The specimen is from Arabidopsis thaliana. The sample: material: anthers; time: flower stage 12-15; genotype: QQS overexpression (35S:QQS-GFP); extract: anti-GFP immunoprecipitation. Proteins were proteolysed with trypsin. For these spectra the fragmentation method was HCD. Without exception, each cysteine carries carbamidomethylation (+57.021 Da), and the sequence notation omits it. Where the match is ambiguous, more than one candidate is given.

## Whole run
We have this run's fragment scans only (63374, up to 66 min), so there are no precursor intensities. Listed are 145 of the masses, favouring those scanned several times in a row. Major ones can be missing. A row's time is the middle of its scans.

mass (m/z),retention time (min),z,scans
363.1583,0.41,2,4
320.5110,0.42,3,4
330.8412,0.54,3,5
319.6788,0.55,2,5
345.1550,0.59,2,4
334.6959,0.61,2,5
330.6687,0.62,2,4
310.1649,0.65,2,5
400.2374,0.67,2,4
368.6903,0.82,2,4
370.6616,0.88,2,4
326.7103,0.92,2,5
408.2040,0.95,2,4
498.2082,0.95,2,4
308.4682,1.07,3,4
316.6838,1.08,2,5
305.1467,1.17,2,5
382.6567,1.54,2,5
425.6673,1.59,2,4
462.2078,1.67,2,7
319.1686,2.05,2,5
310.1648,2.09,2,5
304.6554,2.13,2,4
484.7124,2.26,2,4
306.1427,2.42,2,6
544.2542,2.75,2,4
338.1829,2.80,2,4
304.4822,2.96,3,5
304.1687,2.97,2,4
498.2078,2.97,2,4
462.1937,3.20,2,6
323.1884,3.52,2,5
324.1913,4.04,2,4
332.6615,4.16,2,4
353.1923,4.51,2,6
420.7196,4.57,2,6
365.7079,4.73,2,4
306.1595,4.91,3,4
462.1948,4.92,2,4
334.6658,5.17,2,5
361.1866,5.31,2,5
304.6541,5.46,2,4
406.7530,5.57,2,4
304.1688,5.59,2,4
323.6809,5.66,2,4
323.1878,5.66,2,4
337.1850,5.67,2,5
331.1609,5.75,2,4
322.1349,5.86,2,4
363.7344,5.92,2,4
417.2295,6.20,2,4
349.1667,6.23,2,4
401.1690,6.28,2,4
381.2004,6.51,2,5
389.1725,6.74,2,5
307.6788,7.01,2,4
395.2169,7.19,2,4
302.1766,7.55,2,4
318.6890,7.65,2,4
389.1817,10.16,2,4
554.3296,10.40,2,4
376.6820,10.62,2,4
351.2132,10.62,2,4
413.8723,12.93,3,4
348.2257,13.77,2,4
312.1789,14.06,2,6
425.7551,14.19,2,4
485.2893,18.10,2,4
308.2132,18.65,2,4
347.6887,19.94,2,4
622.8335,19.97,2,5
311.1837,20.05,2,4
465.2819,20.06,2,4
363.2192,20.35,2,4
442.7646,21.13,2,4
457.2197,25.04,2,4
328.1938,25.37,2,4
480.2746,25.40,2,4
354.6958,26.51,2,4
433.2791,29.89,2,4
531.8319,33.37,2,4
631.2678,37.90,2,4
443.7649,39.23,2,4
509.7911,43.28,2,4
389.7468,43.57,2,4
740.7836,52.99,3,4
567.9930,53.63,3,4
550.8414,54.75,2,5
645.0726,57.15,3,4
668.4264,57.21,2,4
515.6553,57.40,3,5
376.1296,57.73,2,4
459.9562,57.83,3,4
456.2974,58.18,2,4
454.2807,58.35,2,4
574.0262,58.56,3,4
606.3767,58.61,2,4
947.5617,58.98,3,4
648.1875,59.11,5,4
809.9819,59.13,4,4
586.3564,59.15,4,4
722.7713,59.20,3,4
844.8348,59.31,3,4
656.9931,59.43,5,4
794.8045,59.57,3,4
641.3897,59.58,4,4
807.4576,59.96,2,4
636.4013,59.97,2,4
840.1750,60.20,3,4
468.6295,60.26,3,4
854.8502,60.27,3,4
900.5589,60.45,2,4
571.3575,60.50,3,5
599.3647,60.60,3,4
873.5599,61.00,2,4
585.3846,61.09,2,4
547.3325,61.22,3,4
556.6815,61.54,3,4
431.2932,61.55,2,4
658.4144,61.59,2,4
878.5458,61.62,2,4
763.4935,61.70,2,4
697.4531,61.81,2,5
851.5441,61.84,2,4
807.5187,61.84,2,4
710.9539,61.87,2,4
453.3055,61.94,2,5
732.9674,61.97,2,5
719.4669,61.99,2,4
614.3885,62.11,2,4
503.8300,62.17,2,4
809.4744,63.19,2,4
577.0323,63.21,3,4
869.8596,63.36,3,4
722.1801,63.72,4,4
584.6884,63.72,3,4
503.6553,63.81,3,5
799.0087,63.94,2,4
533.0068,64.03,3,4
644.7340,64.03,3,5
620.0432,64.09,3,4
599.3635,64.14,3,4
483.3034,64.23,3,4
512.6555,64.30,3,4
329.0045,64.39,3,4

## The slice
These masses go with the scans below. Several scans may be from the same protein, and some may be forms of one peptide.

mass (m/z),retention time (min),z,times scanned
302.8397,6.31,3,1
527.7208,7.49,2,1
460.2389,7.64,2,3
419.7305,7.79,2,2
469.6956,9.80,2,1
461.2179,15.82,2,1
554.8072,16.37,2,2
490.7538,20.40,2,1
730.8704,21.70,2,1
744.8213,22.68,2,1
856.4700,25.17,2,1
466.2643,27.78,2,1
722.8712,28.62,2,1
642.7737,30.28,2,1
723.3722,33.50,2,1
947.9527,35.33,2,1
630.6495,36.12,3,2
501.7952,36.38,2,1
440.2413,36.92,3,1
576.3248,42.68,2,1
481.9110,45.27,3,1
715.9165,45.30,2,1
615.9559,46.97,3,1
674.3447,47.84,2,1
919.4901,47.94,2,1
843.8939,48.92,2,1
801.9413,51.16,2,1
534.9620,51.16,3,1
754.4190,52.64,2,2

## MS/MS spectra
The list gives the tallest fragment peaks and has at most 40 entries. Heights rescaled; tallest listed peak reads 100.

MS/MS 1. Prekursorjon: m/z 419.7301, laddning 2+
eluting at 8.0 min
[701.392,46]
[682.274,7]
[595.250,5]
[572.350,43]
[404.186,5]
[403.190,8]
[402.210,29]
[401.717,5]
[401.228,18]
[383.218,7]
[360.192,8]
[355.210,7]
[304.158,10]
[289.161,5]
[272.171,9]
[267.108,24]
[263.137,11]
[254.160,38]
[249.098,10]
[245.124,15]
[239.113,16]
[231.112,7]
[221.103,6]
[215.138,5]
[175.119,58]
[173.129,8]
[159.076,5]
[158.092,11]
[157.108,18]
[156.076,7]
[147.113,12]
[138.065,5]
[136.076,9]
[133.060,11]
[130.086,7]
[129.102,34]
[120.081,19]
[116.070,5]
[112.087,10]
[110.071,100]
Leading candidate: HEGIQVR
Match probability: 0.95
Protein: Nuclear transport factor 2 (NTF2, Q9FME2)
Fragment ions:
| m/z | ion |
|---|---|
| 110.071 | imm. H |
| 112.087 | imm. R-NH3 |
| 157.108 | y1-H2O |
| 158.092 | y1-NH3 |
| 175.119 | y1 |
| 239.113 | a2 |
| 249.098 | b2-H2O |
| 267.108 | b2 |
| 572.350 | y5 |
| 701.392 | y6 |

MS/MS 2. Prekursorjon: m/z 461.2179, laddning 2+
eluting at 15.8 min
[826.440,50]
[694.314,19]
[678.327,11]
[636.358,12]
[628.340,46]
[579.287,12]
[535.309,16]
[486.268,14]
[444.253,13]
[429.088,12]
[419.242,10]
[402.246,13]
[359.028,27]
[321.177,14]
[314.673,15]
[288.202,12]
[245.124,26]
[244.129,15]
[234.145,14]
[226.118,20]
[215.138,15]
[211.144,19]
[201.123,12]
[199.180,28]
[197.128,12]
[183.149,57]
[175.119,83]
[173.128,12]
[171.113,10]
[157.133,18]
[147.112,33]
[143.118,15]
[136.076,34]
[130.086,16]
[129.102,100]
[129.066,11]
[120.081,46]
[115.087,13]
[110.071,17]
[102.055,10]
Leading candidate: PFSDPGSSK
Match probability: 0.25
Lower-ranked matches: QMQDMLR (prob. 0.05); anything else (prob. 0.70)
The fragments do not clearly separate these candidates.
Fragment ions for the first candidate:
| m/z | ion |
|---|---|
| 120.081 | imm. F |
| 129.102 | y1-H2O |
| 130.086 | y1-NH3 |
| 147.112 | y1 |
| 234.145 | y2 |
| 245.124 | b2 |
| 321.177 | y3 |

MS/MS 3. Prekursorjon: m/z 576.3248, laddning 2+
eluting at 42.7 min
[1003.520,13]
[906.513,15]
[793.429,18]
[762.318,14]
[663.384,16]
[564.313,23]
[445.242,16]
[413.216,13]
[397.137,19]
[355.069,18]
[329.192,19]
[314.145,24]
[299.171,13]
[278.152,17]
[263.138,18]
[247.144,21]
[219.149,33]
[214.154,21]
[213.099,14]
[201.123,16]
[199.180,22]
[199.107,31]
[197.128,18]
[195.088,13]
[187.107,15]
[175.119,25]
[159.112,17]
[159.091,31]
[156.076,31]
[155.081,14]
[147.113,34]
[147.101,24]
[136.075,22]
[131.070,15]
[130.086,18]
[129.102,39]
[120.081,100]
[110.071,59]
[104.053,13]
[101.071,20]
Leading candidate: QLGVDILVTGH
Match probability: 0.75
Lower-ranked matches: anything else (prob. 0.25)
Protein: Vacuolar protein sorting-associated protein 29 (VPS29, Q9STT2), if the peptide is right
Fragment ions:
| m/z | ion |
|---|---|
| 101.071 | a1 |
| 110.071 | imm. H |
| 156.076 | y1 |
| 195.088 | y2-H2O |
| 213.099 | y2 |
| 214.154 | a2 |
| 299.171 | b3 |
| 314.145 | y3 |
| 413.216 | y4 |

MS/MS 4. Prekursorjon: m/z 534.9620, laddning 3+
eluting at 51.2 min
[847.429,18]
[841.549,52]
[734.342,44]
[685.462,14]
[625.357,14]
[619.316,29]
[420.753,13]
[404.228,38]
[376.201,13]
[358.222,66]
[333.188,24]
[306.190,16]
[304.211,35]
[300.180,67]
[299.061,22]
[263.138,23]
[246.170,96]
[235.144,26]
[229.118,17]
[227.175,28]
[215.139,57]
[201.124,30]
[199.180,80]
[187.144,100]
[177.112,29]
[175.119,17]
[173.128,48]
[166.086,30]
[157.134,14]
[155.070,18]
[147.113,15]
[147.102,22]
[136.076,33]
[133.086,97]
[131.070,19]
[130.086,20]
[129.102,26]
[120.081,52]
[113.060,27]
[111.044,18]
Leading candidate: TLLDTVLLDSQAASR
Match probability: 0.99
Protein: N-terminal acetyltransferase A complex auxiliary subunit NAA15 (NAA15, Q8VZM1)
Fragment ions:
| m/z | ion |
|---|---|
| 175.119 | y1 |
| 187.144 | a2 |
| 215.139 | b2 |
| 333.188 | y3 |
| 404.228 | y4 |
| 619.316 | y6 |
| 625.357 | b6-H2O |
| 734.342 | y7 |
| 847.429 | y8 |

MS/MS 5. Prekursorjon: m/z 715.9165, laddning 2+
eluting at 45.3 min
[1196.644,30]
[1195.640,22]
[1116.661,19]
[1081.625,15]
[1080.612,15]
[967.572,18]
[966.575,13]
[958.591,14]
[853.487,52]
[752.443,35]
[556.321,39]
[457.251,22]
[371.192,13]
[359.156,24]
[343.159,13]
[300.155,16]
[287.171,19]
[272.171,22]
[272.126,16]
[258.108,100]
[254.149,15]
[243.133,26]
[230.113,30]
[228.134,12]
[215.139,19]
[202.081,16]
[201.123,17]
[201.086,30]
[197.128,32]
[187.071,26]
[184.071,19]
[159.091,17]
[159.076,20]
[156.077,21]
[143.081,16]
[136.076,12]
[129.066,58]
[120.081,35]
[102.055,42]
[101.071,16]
Leading candidate: GSGLGTSSILAAAVVK
Match probability: 0.60
Lower-ranked matches: anything else (prob. 0.40)
Protein: Bifunctional fucokinase/GDP-fucose pyrophosphorylase (FKGP, Q9LNJ9), if the peptide is right
Fragment ions:
| m/z | ion |
|---|---|
| 184.071 | b3-H2O |
| 202.081 | b3 |
| 958.591 | y10 |
| 1116.661 | y12 |

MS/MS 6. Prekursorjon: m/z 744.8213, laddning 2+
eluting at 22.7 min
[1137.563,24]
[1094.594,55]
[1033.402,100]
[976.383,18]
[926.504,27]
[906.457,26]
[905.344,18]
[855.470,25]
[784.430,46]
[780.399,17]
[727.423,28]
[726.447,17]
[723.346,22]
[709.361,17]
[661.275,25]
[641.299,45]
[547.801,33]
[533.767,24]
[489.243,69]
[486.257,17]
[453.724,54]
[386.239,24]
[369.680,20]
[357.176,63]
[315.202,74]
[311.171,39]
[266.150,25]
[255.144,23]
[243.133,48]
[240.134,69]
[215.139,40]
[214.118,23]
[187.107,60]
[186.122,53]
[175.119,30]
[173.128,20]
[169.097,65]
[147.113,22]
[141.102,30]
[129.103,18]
Leading candidate: LENVGAEDYYCR
Match probability: 0.99
Protein: Chromatin remodeling protein EBS (EBS, F4JL28)
Fragment ions:
| m/z | ion |
|---|---|
| 175.119 | y1 |
| 215.139 | a2 |
| 243.133 | b2 |
| 357.176 | b3 |
| 661.275 | y4 |
| 905.344 | y6 |
| 976.383 | y7 |
| 1033.402 | y8 |

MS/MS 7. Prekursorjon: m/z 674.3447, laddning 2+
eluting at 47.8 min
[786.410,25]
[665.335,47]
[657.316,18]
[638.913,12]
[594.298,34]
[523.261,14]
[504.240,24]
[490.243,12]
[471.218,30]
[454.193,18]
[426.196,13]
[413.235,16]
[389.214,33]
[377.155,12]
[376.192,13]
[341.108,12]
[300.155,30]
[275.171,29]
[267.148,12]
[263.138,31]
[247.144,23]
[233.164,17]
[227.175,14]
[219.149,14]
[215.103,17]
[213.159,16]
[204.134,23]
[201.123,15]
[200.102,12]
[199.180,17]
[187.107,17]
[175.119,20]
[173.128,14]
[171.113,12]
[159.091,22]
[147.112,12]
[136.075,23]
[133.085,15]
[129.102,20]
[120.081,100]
Leading candidate: AVEIWVMENAGK with an M+1 precursor
Match probability: 0.90
Fragment ions:
| m/z | ion |
|---|---|
| 129.102 | y1-H2O |
| 147.112 | y1 |
| 159.091 | imm. W |
| 171.113 | b2 |
| 187.107 | y2-NH3 |
| 204.134 | y2 |
| 275.171 | y3 |
| 300.155 | b3 |
| 389.214 | y4 |
| 413.235 | b4 |

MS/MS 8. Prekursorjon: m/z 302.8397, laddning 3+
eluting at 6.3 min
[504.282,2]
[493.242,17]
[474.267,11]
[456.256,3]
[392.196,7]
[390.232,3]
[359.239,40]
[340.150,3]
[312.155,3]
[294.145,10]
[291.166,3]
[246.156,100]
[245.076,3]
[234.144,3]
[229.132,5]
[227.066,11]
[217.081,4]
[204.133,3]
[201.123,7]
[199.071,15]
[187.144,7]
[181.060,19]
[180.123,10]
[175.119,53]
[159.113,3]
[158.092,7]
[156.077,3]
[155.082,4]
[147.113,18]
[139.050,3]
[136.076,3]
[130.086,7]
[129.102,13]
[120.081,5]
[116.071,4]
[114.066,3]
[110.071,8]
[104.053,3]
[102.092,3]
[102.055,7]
Leading candidate: no confident match

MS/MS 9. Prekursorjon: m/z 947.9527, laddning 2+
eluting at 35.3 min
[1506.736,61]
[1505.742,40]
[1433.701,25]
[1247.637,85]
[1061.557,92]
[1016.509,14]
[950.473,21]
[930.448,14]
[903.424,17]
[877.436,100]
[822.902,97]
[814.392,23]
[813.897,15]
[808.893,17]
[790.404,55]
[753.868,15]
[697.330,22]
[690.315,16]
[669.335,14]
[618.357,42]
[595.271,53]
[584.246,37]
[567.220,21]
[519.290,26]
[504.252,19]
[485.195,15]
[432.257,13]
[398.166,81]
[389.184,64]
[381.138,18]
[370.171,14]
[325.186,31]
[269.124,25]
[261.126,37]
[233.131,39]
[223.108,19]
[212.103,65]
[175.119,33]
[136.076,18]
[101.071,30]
Leading candidate: YSPNGEWIASGDVSGTVR
Match probability: 0.99
Protein: Actin-interacting protein 1-2 (AIP1-2, Q9LV35)
Fragment ions:
| m/z | ion |
|---|---|
| 136.076 | imm. Y |
| 175.119 | y1 |
| 212.103 | internal-PN |
| 223.108 | a2 |
| 269.124 | internal-PNG |
| 398.166 | internal-PNGE |
| 432.257 | y4 |
| 519.290 | y5 |
| 584.246 | internal-PNGEW |
| 618.357 | y6 |
| 697.330 | internal-PNGEWI |
| 790.404 | y8 |
| 813.897 | y16-H2O²⁺ |
| 814.392 | y16-NH3²⁺ |
| 822.902 | y16²⁺ |
| 877.436 | y9 |
| 1061.557 | y11 |
| 1247.637 | y12 |
| 1433.701 | y14 |

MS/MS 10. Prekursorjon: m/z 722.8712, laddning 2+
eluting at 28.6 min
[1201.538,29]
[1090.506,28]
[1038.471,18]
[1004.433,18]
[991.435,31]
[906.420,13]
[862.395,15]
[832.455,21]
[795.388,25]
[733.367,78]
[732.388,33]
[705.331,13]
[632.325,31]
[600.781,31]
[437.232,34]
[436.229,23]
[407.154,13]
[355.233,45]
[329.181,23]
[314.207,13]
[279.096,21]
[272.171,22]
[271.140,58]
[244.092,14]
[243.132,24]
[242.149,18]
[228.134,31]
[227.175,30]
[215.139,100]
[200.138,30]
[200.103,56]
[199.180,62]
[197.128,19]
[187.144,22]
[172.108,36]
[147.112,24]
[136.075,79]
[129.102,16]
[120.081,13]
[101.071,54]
Leading candidate: LIQVEEPMAEASK
Match probability: 0.99
Protein: N-terminal acetyltransferase A complex auxiliary subunit NAA15 (NAA15, Q8VZM1)
Fragment ions:
| m/z | ion |
|---|---|
| 101.071 | imm. Q |
| 129.102 | y1-H2O |
| 147.112 | y1 |
| 199.180 | a2 |
| 227.175 | b2 |
| 355.233 | b3 |
| 600.781 | y11-H2O²⁺ |
| 862.395 | y8 |
| 991.435 | y9 |
| 1090.506 | y10 |
| 1201.538 | y11-NH3 |

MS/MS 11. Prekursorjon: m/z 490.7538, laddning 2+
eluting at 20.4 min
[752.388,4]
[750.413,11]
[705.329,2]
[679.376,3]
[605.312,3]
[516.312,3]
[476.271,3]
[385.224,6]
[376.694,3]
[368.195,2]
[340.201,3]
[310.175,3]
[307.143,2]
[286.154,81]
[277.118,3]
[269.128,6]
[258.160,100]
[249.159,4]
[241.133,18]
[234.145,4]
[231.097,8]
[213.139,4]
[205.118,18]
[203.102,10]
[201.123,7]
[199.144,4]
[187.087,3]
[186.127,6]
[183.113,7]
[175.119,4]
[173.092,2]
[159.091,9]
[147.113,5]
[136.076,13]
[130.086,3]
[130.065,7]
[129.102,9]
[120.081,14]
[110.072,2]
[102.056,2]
Leading candidate: TEAYELVR
Match probability: 0.85
Lower-ranked matches: EVFEEISK (prob. 0.10)
The fragments do not clearly separate these candidates.
Protein: N-terminal acetyltransferase A complex auxiliary subunit NAA15 (NAA15, Q8VZM1)
Fragment ions for the first candidate:
| m/z | ion |
|---|---|
| 102.056 | imm. E |
| 136.076 | imm. Y |
| 175.119 | y1 |
| 203.102 | a2 |
| 231.097 | b2 |
| 516.312 | y4 |
| 679.376 | y5 |
| 750.413 | y6 |

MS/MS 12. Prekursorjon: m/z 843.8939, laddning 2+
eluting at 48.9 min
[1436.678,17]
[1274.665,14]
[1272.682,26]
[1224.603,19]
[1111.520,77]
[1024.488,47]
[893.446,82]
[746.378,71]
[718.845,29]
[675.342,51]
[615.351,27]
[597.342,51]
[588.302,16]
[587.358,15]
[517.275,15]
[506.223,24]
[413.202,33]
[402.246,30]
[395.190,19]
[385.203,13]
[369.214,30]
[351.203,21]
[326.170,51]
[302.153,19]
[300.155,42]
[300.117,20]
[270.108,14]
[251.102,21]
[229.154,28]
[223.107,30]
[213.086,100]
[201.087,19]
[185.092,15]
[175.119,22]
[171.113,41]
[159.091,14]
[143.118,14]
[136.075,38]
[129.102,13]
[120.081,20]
Leading candidate: YSPDLSMFASADLNR
Match probability: 0.99
Protein: Actin-interacting protein 1-2 (AIP1-2, Q9LV35)
Fragment ions:
| m/z | ion |
|---|---|
| 120.081 | imm. F |
| 136.075 | imm. Y |
| 175.119 | y1 |
| 185.092 | internal-SP |
| 213.086 | internal-PD |
| 223.107 | a2 |
| 251.102 | b2 |
| 300.117 | internal-SPD |
| 300.155 | internal-ADL |
| 326.170 | internal-PDL |
| 402.246 | y3 |
| 413.202 | internal-SPDL |
| 517.275 | y4 |
| 675.342 | y6 |
| 718.845 | y13²⁺ |
| 746.378 | y7 |
| 893.446 | y8 |
| 1024.488 | y9 |
| 1111.520 | y10 |
| 1224.603 | y11 |
| 1436.678 | y13 |

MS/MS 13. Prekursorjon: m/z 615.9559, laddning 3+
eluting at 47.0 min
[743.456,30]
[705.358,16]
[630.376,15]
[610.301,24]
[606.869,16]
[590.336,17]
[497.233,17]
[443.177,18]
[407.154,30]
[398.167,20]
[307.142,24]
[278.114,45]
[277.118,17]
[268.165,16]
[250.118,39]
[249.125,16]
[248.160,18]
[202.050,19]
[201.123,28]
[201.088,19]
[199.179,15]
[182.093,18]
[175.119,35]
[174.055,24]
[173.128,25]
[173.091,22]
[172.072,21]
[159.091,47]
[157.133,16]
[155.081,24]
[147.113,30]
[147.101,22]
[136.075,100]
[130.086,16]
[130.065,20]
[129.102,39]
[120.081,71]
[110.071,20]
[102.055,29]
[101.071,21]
Leading candidate: GNADYILSGSYDGLICK
Match probability: 0.90
Protein: Actin-interacting protein 1-2 (AIP1-2, Q9LV35)
Fragment ions:
| m/z | ion |
|---|---|
| 129.102 | y1-H2O |
| 130.086 | y1-NH3 |
| 136.075 | imm. Y |
| 147.113 | y1 |
| 172.072 | b2 |
| 307.142 | y2 |
| 590.336 | y5 |
| 705.358 | y6 |

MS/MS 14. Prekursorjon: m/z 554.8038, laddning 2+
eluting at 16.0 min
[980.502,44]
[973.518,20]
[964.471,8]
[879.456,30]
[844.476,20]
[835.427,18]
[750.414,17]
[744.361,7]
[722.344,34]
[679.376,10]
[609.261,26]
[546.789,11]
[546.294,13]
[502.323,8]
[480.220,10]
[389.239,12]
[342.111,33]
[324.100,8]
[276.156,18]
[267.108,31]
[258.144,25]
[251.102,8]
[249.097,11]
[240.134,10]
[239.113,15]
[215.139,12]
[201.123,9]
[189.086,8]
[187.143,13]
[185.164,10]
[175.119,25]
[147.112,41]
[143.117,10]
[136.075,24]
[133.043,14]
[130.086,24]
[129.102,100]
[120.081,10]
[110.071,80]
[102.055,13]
Compared with scan 11, this peptide measures about 128.10 Da heavier. The peaks in common include scan 11's y1, y5 and y6.
Leading candidate: KTEAYELVR
Match probability: 0.99
Protein: N-terminal acetyltransferase A complex auxiliary subunit NAA15 (NAA15, Q8VZM1)
Fragment ions:
| m/z | ion |
|---|---|
| 102.055 | imm. E |
| 136.075 | imm. Y |
| 175.119 | y1 |
| 546.294 | p-NH3²⁺ |
| 679.376 | y5 |
| 750.414 | y6 |
| 879.456 | y7 |
| 980.502 | y8 |

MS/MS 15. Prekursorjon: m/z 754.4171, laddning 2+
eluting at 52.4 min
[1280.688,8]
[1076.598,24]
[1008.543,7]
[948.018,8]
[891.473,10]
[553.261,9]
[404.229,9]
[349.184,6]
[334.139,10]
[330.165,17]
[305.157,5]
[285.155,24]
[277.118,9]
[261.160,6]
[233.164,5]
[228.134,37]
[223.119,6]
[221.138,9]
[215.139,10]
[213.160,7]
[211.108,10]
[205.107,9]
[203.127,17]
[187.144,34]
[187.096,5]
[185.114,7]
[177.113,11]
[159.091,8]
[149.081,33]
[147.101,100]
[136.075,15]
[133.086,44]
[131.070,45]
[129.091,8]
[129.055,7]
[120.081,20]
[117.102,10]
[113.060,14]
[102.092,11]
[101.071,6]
Leading candidate: VQGFPTILVFGSDK
Match probability: 0.90
Protein: Protein disulfide-isomerase like 2-2 (PDIL2-2, Q9MAU6)
Fragment ions:
| m/z | ion |
|---|---|
| 101.071 | imm. Q |
| 120.081 | imm. F |
| 211.108 | b2-NH3 |
| 228.134 | b2 |
| 285.155 | b3 |
| 553.261 | y5 |
| 1076.598 | y10 |
| 1280.688 | y12 |

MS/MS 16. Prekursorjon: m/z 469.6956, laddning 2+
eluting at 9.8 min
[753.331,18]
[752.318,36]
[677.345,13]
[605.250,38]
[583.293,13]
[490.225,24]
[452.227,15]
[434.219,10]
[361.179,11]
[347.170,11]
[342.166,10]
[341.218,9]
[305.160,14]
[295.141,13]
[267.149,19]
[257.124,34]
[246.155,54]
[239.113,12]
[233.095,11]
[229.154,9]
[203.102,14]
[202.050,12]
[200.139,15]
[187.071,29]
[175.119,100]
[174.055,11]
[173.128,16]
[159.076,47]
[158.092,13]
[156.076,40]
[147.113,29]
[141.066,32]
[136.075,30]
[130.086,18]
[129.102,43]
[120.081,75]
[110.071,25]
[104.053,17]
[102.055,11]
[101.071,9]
Leading candidate: GEFDEDAR
Match probability: 0.99
Protein: Vacuolar protein sorting-associated protein 29 (VPS29, Q9STT2)
Fragment ions:
| m/z | ion |
|---|---|
| 102.055 | imm. E |
| 120.081 | imm. F |
| 158.092 | y1-NH3 |
| 159.076 | a2 |
| 175.119 | y1 |
| 187.071 | b2 |
| 246.155 | y2 |
| 361.179 | y3 |
| 490.225 | y4 |
| 605.250 | y5 |
| 752.318 | y6 |

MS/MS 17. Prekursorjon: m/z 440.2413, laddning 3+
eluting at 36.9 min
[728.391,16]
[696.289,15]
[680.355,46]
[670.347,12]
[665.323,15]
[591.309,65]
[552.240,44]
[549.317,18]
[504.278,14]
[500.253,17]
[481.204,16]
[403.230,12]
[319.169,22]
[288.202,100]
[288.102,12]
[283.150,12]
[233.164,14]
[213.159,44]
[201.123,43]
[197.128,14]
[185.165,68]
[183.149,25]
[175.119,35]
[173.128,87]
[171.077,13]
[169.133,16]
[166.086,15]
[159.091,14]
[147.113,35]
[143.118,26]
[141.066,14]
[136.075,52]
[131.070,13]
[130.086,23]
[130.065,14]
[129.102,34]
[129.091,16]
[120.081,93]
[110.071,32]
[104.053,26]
Leading candidate: VIMSSPLSTDLR
Match probability: 0.99
Protein: Large ribosomal subunit protein uL24z (RPL26A, P51414)
Fragment ions:
| m/z | ion |
|---|---|
| 104.053 | imm. M |
| 175.119 | y1 |
| 185.165 | a2 |
| 213.159 | b2 |
| 288.202 | y2 |
| 403.230 | y3 |
| 500.253 | b5-H2O |
| 504.278 | y4 |
| 591.309 | y5 |

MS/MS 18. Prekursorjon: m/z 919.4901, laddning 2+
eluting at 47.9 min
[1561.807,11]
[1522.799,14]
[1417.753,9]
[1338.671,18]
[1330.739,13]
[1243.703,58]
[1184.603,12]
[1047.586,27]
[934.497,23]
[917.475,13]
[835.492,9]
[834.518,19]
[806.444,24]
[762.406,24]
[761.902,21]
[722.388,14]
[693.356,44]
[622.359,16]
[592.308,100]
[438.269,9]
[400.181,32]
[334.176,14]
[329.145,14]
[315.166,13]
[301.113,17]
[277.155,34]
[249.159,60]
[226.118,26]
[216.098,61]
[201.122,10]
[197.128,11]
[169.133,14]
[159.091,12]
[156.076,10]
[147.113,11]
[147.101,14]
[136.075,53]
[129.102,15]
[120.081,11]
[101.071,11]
Leading candidate: LYGSSSPVLQLTPSNFK
Match probability: 0.50
Lower-ranked matches: LYGSSSPVIQLTPSNFK (prob. 0.50)
The sequence fits with Ile and with Leu.
Protein: Protein disulfide-isomerase like 2-2 (PDIL2-2, Q9MAU6)
Fragment ions for the first candidate:
| m/z | ion |
|---|---|
| 101.071 | imm. Q |
| 120.081 | imm. F |
| 129.102 | y1-H2O |
| 136.075 | imm. Y |
| 147.113 | y1 |
| 169.133 | internal-PV-CO |
| 197.128 | internal-PV |
| 249.159 | a2 |
| 277.155 | b2 |
| 334.176 | b3 |
| 400.181 | internal-TPSN |
| 438.269 | internal-PVLQ |
| 592.308 | y5 |
| 622.359 | y11²⁺ |
| 693.356 | y6 |
| 806.444 | y7 |
| 917.475 | y8-NH3 |
| 934.497 | y8 |
| 1047.586 | y9 |
| 1243.703 | y11 |
| 1330.739 | y12 |
| 1417.753 | y13 |
| 1561.807 | y15 |

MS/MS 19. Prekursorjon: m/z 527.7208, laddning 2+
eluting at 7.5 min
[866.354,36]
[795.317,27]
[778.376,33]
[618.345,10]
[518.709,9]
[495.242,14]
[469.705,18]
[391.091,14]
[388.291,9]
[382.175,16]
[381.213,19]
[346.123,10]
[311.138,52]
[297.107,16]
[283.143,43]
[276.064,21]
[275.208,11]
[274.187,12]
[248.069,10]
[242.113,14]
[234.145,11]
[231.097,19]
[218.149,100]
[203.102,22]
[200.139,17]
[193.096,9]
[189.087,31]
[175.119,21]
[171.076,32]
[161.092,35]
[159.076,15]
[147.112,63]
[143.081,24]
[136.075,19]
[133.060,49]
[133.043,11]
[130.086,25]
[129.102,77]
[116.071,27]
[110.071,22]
Leading candidate: STAGEDEMSK
Match probability: 0.90
Protein: N-terminal acetyltransferase A complex auxiliary subunit NAA15 (NAA15, Q8VZM1)
Fragment ions:
| m/z | ion |
|---|---|
| 129.102 | y1-H2O |
| 130.086 | y1-NH3 |
| 147.112 | y1 |
| 161.092 | a2 |
| 171.076 | b2-H2O |
| 189.087 | b2 |
| 234.145 | y2 |
| 242.113 | b3-H2O |
| 795.317 | y7 |
| 866.354 | y8 |

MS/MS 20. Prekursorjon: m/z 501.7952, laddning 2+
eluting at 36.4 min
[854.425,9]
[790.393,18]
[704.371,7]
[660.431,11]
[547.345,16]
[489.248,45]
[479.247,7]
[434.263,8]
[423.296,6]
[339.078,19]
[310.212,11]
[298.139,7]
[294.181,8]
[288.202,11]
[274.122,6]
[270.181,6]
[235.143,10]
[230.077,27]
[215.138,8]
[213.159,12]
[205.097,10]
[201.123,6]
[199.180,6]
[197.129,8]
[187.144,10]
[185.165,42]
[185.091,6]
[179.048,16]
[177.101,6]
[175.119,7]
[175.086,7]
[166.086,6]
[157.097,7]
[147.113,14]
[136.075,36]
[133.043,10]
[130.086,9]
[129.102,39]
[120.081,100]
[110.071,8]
Leading candidate: DNLLISSIK
Match probability: 0.90
Protein: Bifunctional fucokinase/GDP-fucose pyrophosphorylase (FKGP, Q9LNJ9)
Fragment ions:
| m/z | ion |
|---|---|
| 129.102 | y1-H2O |
| 130.086 | y1-NH3 |
| 147.113 | y1 |
| 230.077 | b2 |
| 434.263 | y4 |
| 547.345 | y5 |
| 660.431 | y6 |

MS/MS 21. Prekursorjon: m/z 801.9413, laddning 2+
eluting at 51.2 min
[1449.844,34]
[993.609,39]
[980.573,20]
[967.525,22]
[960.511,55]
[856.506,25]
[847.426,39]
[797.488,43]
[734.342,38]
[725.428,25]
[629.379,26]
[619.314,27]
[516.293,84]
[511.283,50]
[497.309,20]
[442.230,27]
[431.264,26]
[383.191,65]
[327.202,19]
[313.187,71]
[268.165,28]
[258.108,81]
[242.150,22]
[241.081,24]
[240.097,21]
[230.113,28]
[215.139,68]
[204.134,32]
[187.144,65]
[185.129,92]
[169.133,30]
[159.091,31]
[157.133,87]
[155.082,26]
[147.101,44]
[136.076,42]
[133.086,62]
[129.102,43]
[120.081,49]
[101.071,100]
The same neutral mass as scan 4, in a different charge state and at about the same time. The peaks in common include that scan's b2, y6, y7 and y8.
Leading candidate: TLLDTVLLDSQAASR
Match probability: 0.90
Protein: N-terminal acetyltransferase A complex auxiliary subunit NAA15 (NAA15, Q8VZM1)
Fragment ions:
| m/z | ion |
|---|---|
| 101.071 | imm. Q |
| 187.144 | a2 |
| 215.139 | b2 |
| 619.314 | y6 |
| 734.342 | y7 |
| 847.426 | y8 |
| 960.511 | y9 |

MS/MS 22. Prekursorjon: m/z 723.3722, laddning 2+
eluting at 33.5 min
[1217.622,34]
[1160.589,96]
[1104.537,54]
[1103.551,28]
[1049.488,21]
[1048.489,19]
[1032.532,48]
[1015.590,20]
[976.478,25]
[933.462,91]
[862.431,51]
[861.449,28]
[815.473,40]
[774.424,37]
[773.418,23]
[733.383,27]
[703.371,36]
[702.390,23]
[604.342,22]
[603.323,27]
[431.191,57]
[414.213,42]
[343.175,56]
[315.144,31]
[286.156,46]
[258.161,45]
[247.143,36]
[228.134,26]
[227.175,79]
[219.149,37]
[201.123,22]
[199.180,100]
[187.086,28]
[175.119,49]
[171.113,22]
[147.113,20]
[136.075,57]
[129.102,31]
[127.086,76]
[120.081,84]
Leading candidate: VWGAVAEETASAVR
Match probability: 0.99
Protein: Bifunctional fucokinase/GDP-fucose pyrophosphorylase (FKGP, Q9LNJ9)
Fragment ions:
| m/z | ion |
|---|---|
| 175.119 | y1 |
| 228.134 | internal-GAV |
| 258.161 | a2 |
| 286.156 | b2 |
| 315.144 | internal-WGA |
| 343.175 | b3 |
| 414.213 | b4 |
| 604.342 | y6 |
| 733.383 | y7 |
| 862.431 | y8 |
| 933.462 | y9 |
| 1032.532 | y10 |
| 1160.589 | y12 |

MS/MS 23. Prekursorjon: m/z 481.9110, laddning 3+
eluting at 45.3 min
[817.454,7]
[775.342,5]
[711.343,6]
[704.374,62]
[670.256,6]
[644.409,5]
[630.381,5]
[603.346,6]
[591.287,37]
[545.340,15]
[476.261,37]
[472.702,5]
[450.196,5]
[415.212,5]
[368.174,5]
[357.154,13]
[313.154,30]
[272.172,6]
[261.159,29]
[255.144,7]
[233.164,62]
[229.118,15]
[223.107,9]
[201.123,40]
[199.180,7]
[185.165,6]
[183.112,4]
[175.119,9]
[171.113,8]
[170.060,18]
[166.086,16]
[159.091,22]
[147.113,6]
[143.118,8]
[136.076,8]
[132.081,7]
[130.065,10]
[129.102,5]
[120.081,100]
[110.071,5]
Leading candidate: DLIDSADSIVHMK
Match probability: 0.90
Protein: Conserved oligomeric Golgi complex subunit 1 (COG1, Q9FFF3)
Fragment ions:
| m/z | ion |
|---|---|
| 110.071 | imm. H |
| 129.102 | y1-H2O |
| 147.113 | y1 |
| 201.123 | a2 |
| 229.118 | b2 |
| 415.212 | y3 |

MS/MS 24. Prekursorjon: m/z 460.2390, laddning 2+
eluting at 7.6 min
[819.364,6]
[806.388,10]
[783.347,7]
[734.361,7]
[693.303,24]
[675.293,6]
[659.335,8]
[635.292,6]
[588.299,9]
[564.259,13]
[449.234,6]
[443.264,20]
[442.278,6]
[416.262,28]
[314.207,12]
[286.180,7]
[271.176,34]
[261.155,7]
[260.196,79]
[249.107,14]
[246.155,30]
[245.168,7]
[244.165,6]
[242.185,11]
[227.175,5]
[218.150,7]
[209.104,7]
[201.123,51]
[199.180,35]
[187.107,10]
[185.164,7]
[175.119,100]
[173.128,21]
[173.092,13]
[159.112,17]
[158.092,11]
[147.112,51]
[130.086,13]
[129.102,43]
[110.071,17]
Leading candidate: IIEDSTNK
Match probability: 0.99
Protein: N-terminal acetyltransferase A complex auxiliary subunit NAA15 (NAA15, Q8VZM1)
Fragment ions:
| m/z | ion |
|---|---|
| 129.102 | y1-H2O |
| 130.086 | y1-NH3 |
| 147.112 | y1 |
| 199.180 | a2 |
| 227.175 | b2 |
| 261.155 | y2 |
| 449.234 | y4 |
| 564.259 | y5 |
| 675.293 | y6-H2O |
| 693.303 | y6 |
| 806.388 | y7 |

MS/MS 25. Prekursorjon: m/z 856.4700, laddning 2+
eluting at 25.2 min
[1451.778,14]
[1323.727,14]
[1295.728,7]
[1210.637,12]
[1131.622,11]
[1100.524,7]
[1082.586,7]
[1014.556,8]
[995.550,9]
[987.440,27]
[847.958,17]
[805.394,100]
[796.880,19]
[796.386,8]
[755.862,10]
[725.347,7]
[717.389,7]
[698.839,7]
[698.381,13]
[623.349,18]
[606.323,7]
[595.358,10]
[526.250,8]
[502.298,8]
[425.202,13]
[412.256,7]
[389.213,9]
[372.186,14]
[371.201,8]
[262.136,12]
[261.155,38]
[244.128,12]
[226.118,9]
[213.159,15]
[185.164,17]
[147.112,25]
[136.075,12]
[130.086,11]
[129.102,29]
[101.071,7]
Leading candidate: VLEAERPSISQLQNK
Match probability: 0.99
Protein: N-terminal acetyltransferase A complex auxiliary subunit NAA15 (NAA15, Q8VZM1)
Fragment ions:
| m/z | ion |
|---|---|
| 101.071 | imm. Q |
| 129.102 | y1-H2O |
| 130.086 | y1-NH3 |
| 147.112 | y1 |
| 185.164 | a2 |
| 213.159 | b2 |
| 244.128 | y2-NH3 |
| 261.155 | y2 |
| 371.201 | y3-H2O |
| 372.186 | y3-NH3 |
| 389.213 | y3 |
| 502.298 | y4 |
| 698.381 | b6 |
| 717.389 | y6 |
| 847.958 | p-NH3²⁺ |
| 995.550 | b9 |
| 1014.556 | y9 |
| 1082.586 | b10 |
| 1210.637 | b11 |
| 1295.728 | a12 |
| 1323.727 | b12 |
| 1451.778 | b13 |

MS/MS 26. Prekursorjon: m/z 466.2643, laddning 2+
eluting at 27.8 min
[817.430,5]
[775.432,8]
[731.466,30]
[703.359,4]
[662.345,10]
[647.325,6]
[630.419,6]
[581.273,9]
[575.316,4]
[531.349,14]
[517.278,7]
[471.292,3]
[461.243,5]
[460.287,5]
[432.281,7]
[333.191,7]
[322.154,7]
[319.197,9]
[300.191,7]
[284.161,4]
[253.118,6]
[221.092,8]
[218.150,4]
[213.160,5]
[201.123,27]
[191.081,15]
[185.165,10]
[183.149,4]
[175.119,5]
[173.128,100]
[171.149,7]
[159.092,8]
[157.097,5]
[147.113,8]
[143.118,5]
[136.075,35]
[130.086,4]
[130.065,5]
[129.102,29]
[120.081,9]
Leading candidate: GVLSDLATR
Match probability: 0.90
Protein: Isoamylase 2, chloroplastic (ISA2, Q8L735)
Fragment ions:
| m/z | ion |
|---|---|
| 129.102 | a2 |
| 157.097 | b2 |
| 175.119 | y1 |
| 460.287 | y4 |
| 575.316 | y5 |
| 662.345 | y6 |
| 775.432 | y7 |

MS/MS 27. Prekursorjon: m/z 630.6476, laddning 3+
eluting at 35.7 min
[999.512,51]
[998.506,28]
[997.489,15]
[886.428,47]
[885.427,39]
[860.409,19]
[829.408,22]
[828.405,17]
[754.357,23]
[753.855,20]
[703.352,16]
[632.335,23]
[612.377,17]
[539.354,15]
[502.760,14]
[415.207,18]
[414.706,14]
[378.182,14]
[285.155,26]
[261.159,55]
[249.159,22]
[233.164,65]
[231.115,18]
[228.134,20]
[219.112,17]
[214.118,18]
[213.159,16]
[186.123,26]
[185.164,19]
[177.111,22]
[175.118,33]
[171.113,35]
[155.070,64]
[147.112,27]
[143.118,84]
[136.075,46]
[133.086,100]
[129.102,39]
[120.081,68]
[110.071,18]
Leading candidate: AVNVADSVHAYSEITGEK
Match probability: 0.90
Protein: Conserved oligomeric Golgi complex subunit 1 (COG1, Q9FFF3)
Fragment ions:
| m/z | ion |
|---|---|
| 110.071 | imm. H |
| 129.102 | y1-H2O |
| 136.075 | imm. Y |
| 143.118 | a2 |
| 147.112 | y1 |
| 171.113 | b2 |
| 285.155 | b3 |
| 753.855 | y14²⁺ |
| 754.357 | y14²⁺+i |
| 860.409 | y16²⁺ |
| 997.489 | y9 |

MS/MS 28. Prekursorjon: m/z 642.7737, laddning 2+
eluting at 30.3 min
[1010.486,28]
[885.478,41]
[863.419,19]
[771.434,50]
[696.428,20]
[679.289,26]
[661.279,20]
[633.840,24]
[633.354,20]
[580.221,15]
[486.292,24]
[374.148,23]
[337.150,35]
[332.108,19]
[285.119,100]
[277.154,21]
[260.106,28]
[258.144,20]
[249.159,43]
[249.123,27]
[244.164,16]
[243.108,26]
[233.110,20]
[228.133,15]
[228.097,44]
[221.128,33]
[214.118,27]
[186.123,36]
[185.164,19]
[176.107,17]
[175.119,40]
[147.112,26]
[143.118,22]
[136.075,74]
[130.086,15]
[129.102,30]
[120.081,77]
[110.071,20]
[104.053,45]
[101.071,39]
Leading candidate: FTSEDVMQNVD
Match probability: 0.90
Protein: Large ribosomal subunit protein uL24z (RPL26A, P51414)
Fragment ions:
| m/z | ion |
|---|---|
| 101.071 | imm. Q |
| 104.053 | imm. M |
| 120.081 | imm. F |
| 221.128 | a2 |
| 233.110 | y2 |
| 249.123 | b2 |
| 332.108 | internal-SED |
| 374.148 | internal-MQN |
| 580.221 | b5 |
| 661.279 | b6-H2O |
| 679.289 | b6 |

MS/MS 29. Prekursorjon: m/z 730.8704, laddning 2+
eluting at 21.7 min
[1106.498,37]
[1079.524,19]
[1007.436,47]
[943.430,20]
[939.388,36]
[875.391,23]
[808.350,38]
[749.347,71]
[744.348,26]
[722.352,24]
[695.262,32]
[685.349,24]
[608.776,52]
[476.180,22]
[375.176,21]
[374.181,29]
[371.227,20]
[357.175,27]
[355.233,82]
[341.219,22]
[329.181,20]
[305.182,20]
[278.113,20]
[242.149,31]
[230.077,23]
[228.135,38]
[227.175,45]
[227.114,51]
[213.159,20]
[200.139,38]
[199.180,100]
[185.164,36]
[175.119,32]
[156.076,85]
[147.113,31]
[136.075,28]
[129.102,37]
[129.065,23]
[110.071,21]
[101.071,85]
Relative to scan 10, the neutral mass is about 16.00 Da heavier. Recurring here: that scan's b2, b3 and y1. Moved by the same mass: that scan's y9 to 1007.436, y10 to 1106.498.
Leading candidate: LIQVEEPM(ox)AEASK
Match probability: 0.99
Protein: N-terminal acetyltransferase A complex auxiliary subunit NAA15 (NAA15, Q8VZM1)
Fragment ions:
| m/z | ion |
|---|---|
| 101.071 | imm. Q |
| 129.102 | y1-H2O |
| 147.113 | y1 |
| 199.180 | a2 |
| 227.175 | b2 |
| 305.182 | y3 |
| 341.219 | internal-IQV |
| 355.233 | b3 |
| 357.175 | internal-QVE |
| 375.176 | y7²⁺ |
| 608.776 | y11-H2O²⁺ |
| 685.349 | y7-CH4SO |
| 722.352 | p-NH3²⁺ |
| 749.347 | y7 |
| 943.430 | y9-CH4SO |
| 1007.436 | y9 |
| 1106.498 | y10 |

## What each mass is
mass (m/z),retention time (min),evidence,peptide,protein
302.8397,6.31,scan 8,unknown,-
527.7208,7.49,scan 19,STAGEDEMSK,NAA15
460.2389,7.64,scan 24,IIEDSTNK,NAA15
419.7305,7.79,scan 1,HEGIQVR,NTF2
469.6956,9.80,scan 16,GEFDEDAR,VPS29
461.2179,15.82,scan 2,PFSDPGSSK (only a guess),-
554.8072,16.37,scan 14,KTEAYELVR,NAA15
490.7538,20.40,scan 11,TEAYELVR,NAA15
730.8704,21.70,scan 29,LIQVEEPM(ox)AEASK,NAA15
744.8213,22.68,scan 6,LENVGAEDYYCR,EBS
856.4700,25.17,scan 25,VLEAERPSISQLQNK,NAA15
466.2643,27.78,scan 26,GVLSDLATR,ISA2
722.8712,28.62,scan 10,LIQVEEPMAEASK,NAA15
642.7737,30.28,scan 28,FTSEDVMQNVD,RPL26A
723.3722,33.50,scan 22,VWGAVAEETASAVR,FKGP
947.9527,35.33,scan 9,YSPNGEWIASGDVSGTVR,AIP1-2
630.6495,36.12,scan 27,AVNVADSVHAYSEITGEK,COG1
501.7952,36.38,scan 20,DNLLISSIK,FKGP
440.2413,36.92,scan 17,VIMSSPLSTDLR,RPL26A
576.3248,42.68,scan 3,QLGVDILVTGH (uncertain),"VPS29, if the peptide is right"
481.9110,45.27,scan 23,DLIDSADSIVHMK,COG1
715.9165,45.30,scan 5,GSGLGTSSILAAAVVK (uncertain),"FKGP, if the peptide is right"
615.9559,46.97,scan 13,GNADYILSGSYDGLICK,AIP1-2
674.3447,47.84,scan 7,AVEIWVMENAGK with an M+1 precursor,-
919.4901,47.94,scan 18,LYGSSSPVLQLTPSNFK (I or L uncertain),PDIL2-2
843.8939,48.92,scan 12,YSPDLSMFASADLNR,AIP1-2
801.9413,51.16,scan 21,TLLDTVLLDSQAASR,NAA15
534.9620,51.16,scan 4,TLLDTVLLDSQAASR,NAA15
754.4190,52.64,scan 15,VQGFPTILVFGSDK,PDIL2-2

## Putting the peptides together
- Scans 4, 10, 11, 14, 19, 21, 24, 25 and 29: 7 peptides of N-terminal acetyltransferase A complex auxiliary subunit NAA15 (NAA15, Q8VZM1). These scans cover residues 59-67, 579-588, 643-655, 732-746, 787-794 and 818-832 of its 897 residues.
- Scans 9, 12 and 13: 3 peptides of Actin-interacting protein 1-2 (AIP1-2, Q9LV35). These scans cover residues 64-81, 335-351 and 499-513 of its 609 residues.
- Scans 15 and 18: 2 peptides of Protein disulfide-isomerase like 2-2 (PDIL2-2, Q9MAU6). These scans cover residues 27-43 and 237-250 of its 447 residues.
- Scans 17 and 28: 2 peptides of Large ribosomal subunit protein uL24z (RPL26A, P51414). These scans cover residues 28-39 and 136-146 of its 146 residues.
- Scans 20 and 22: 2 peptides of Bifunctional fucokinase/GDP-fucose pyrophosphorylase (FKGP, Q9LNJ9). These scans cover residues 668-681 and 944-952 of its 1055 residues. Scan 5 may belong here too.
- Scans 23 and 27: 2 peptides of Conserved oligomeric Golgi complex subunit 1 (COG1, Q9FFF3). These scans cover residues 68-80 and 455-472 of its 1068 residues.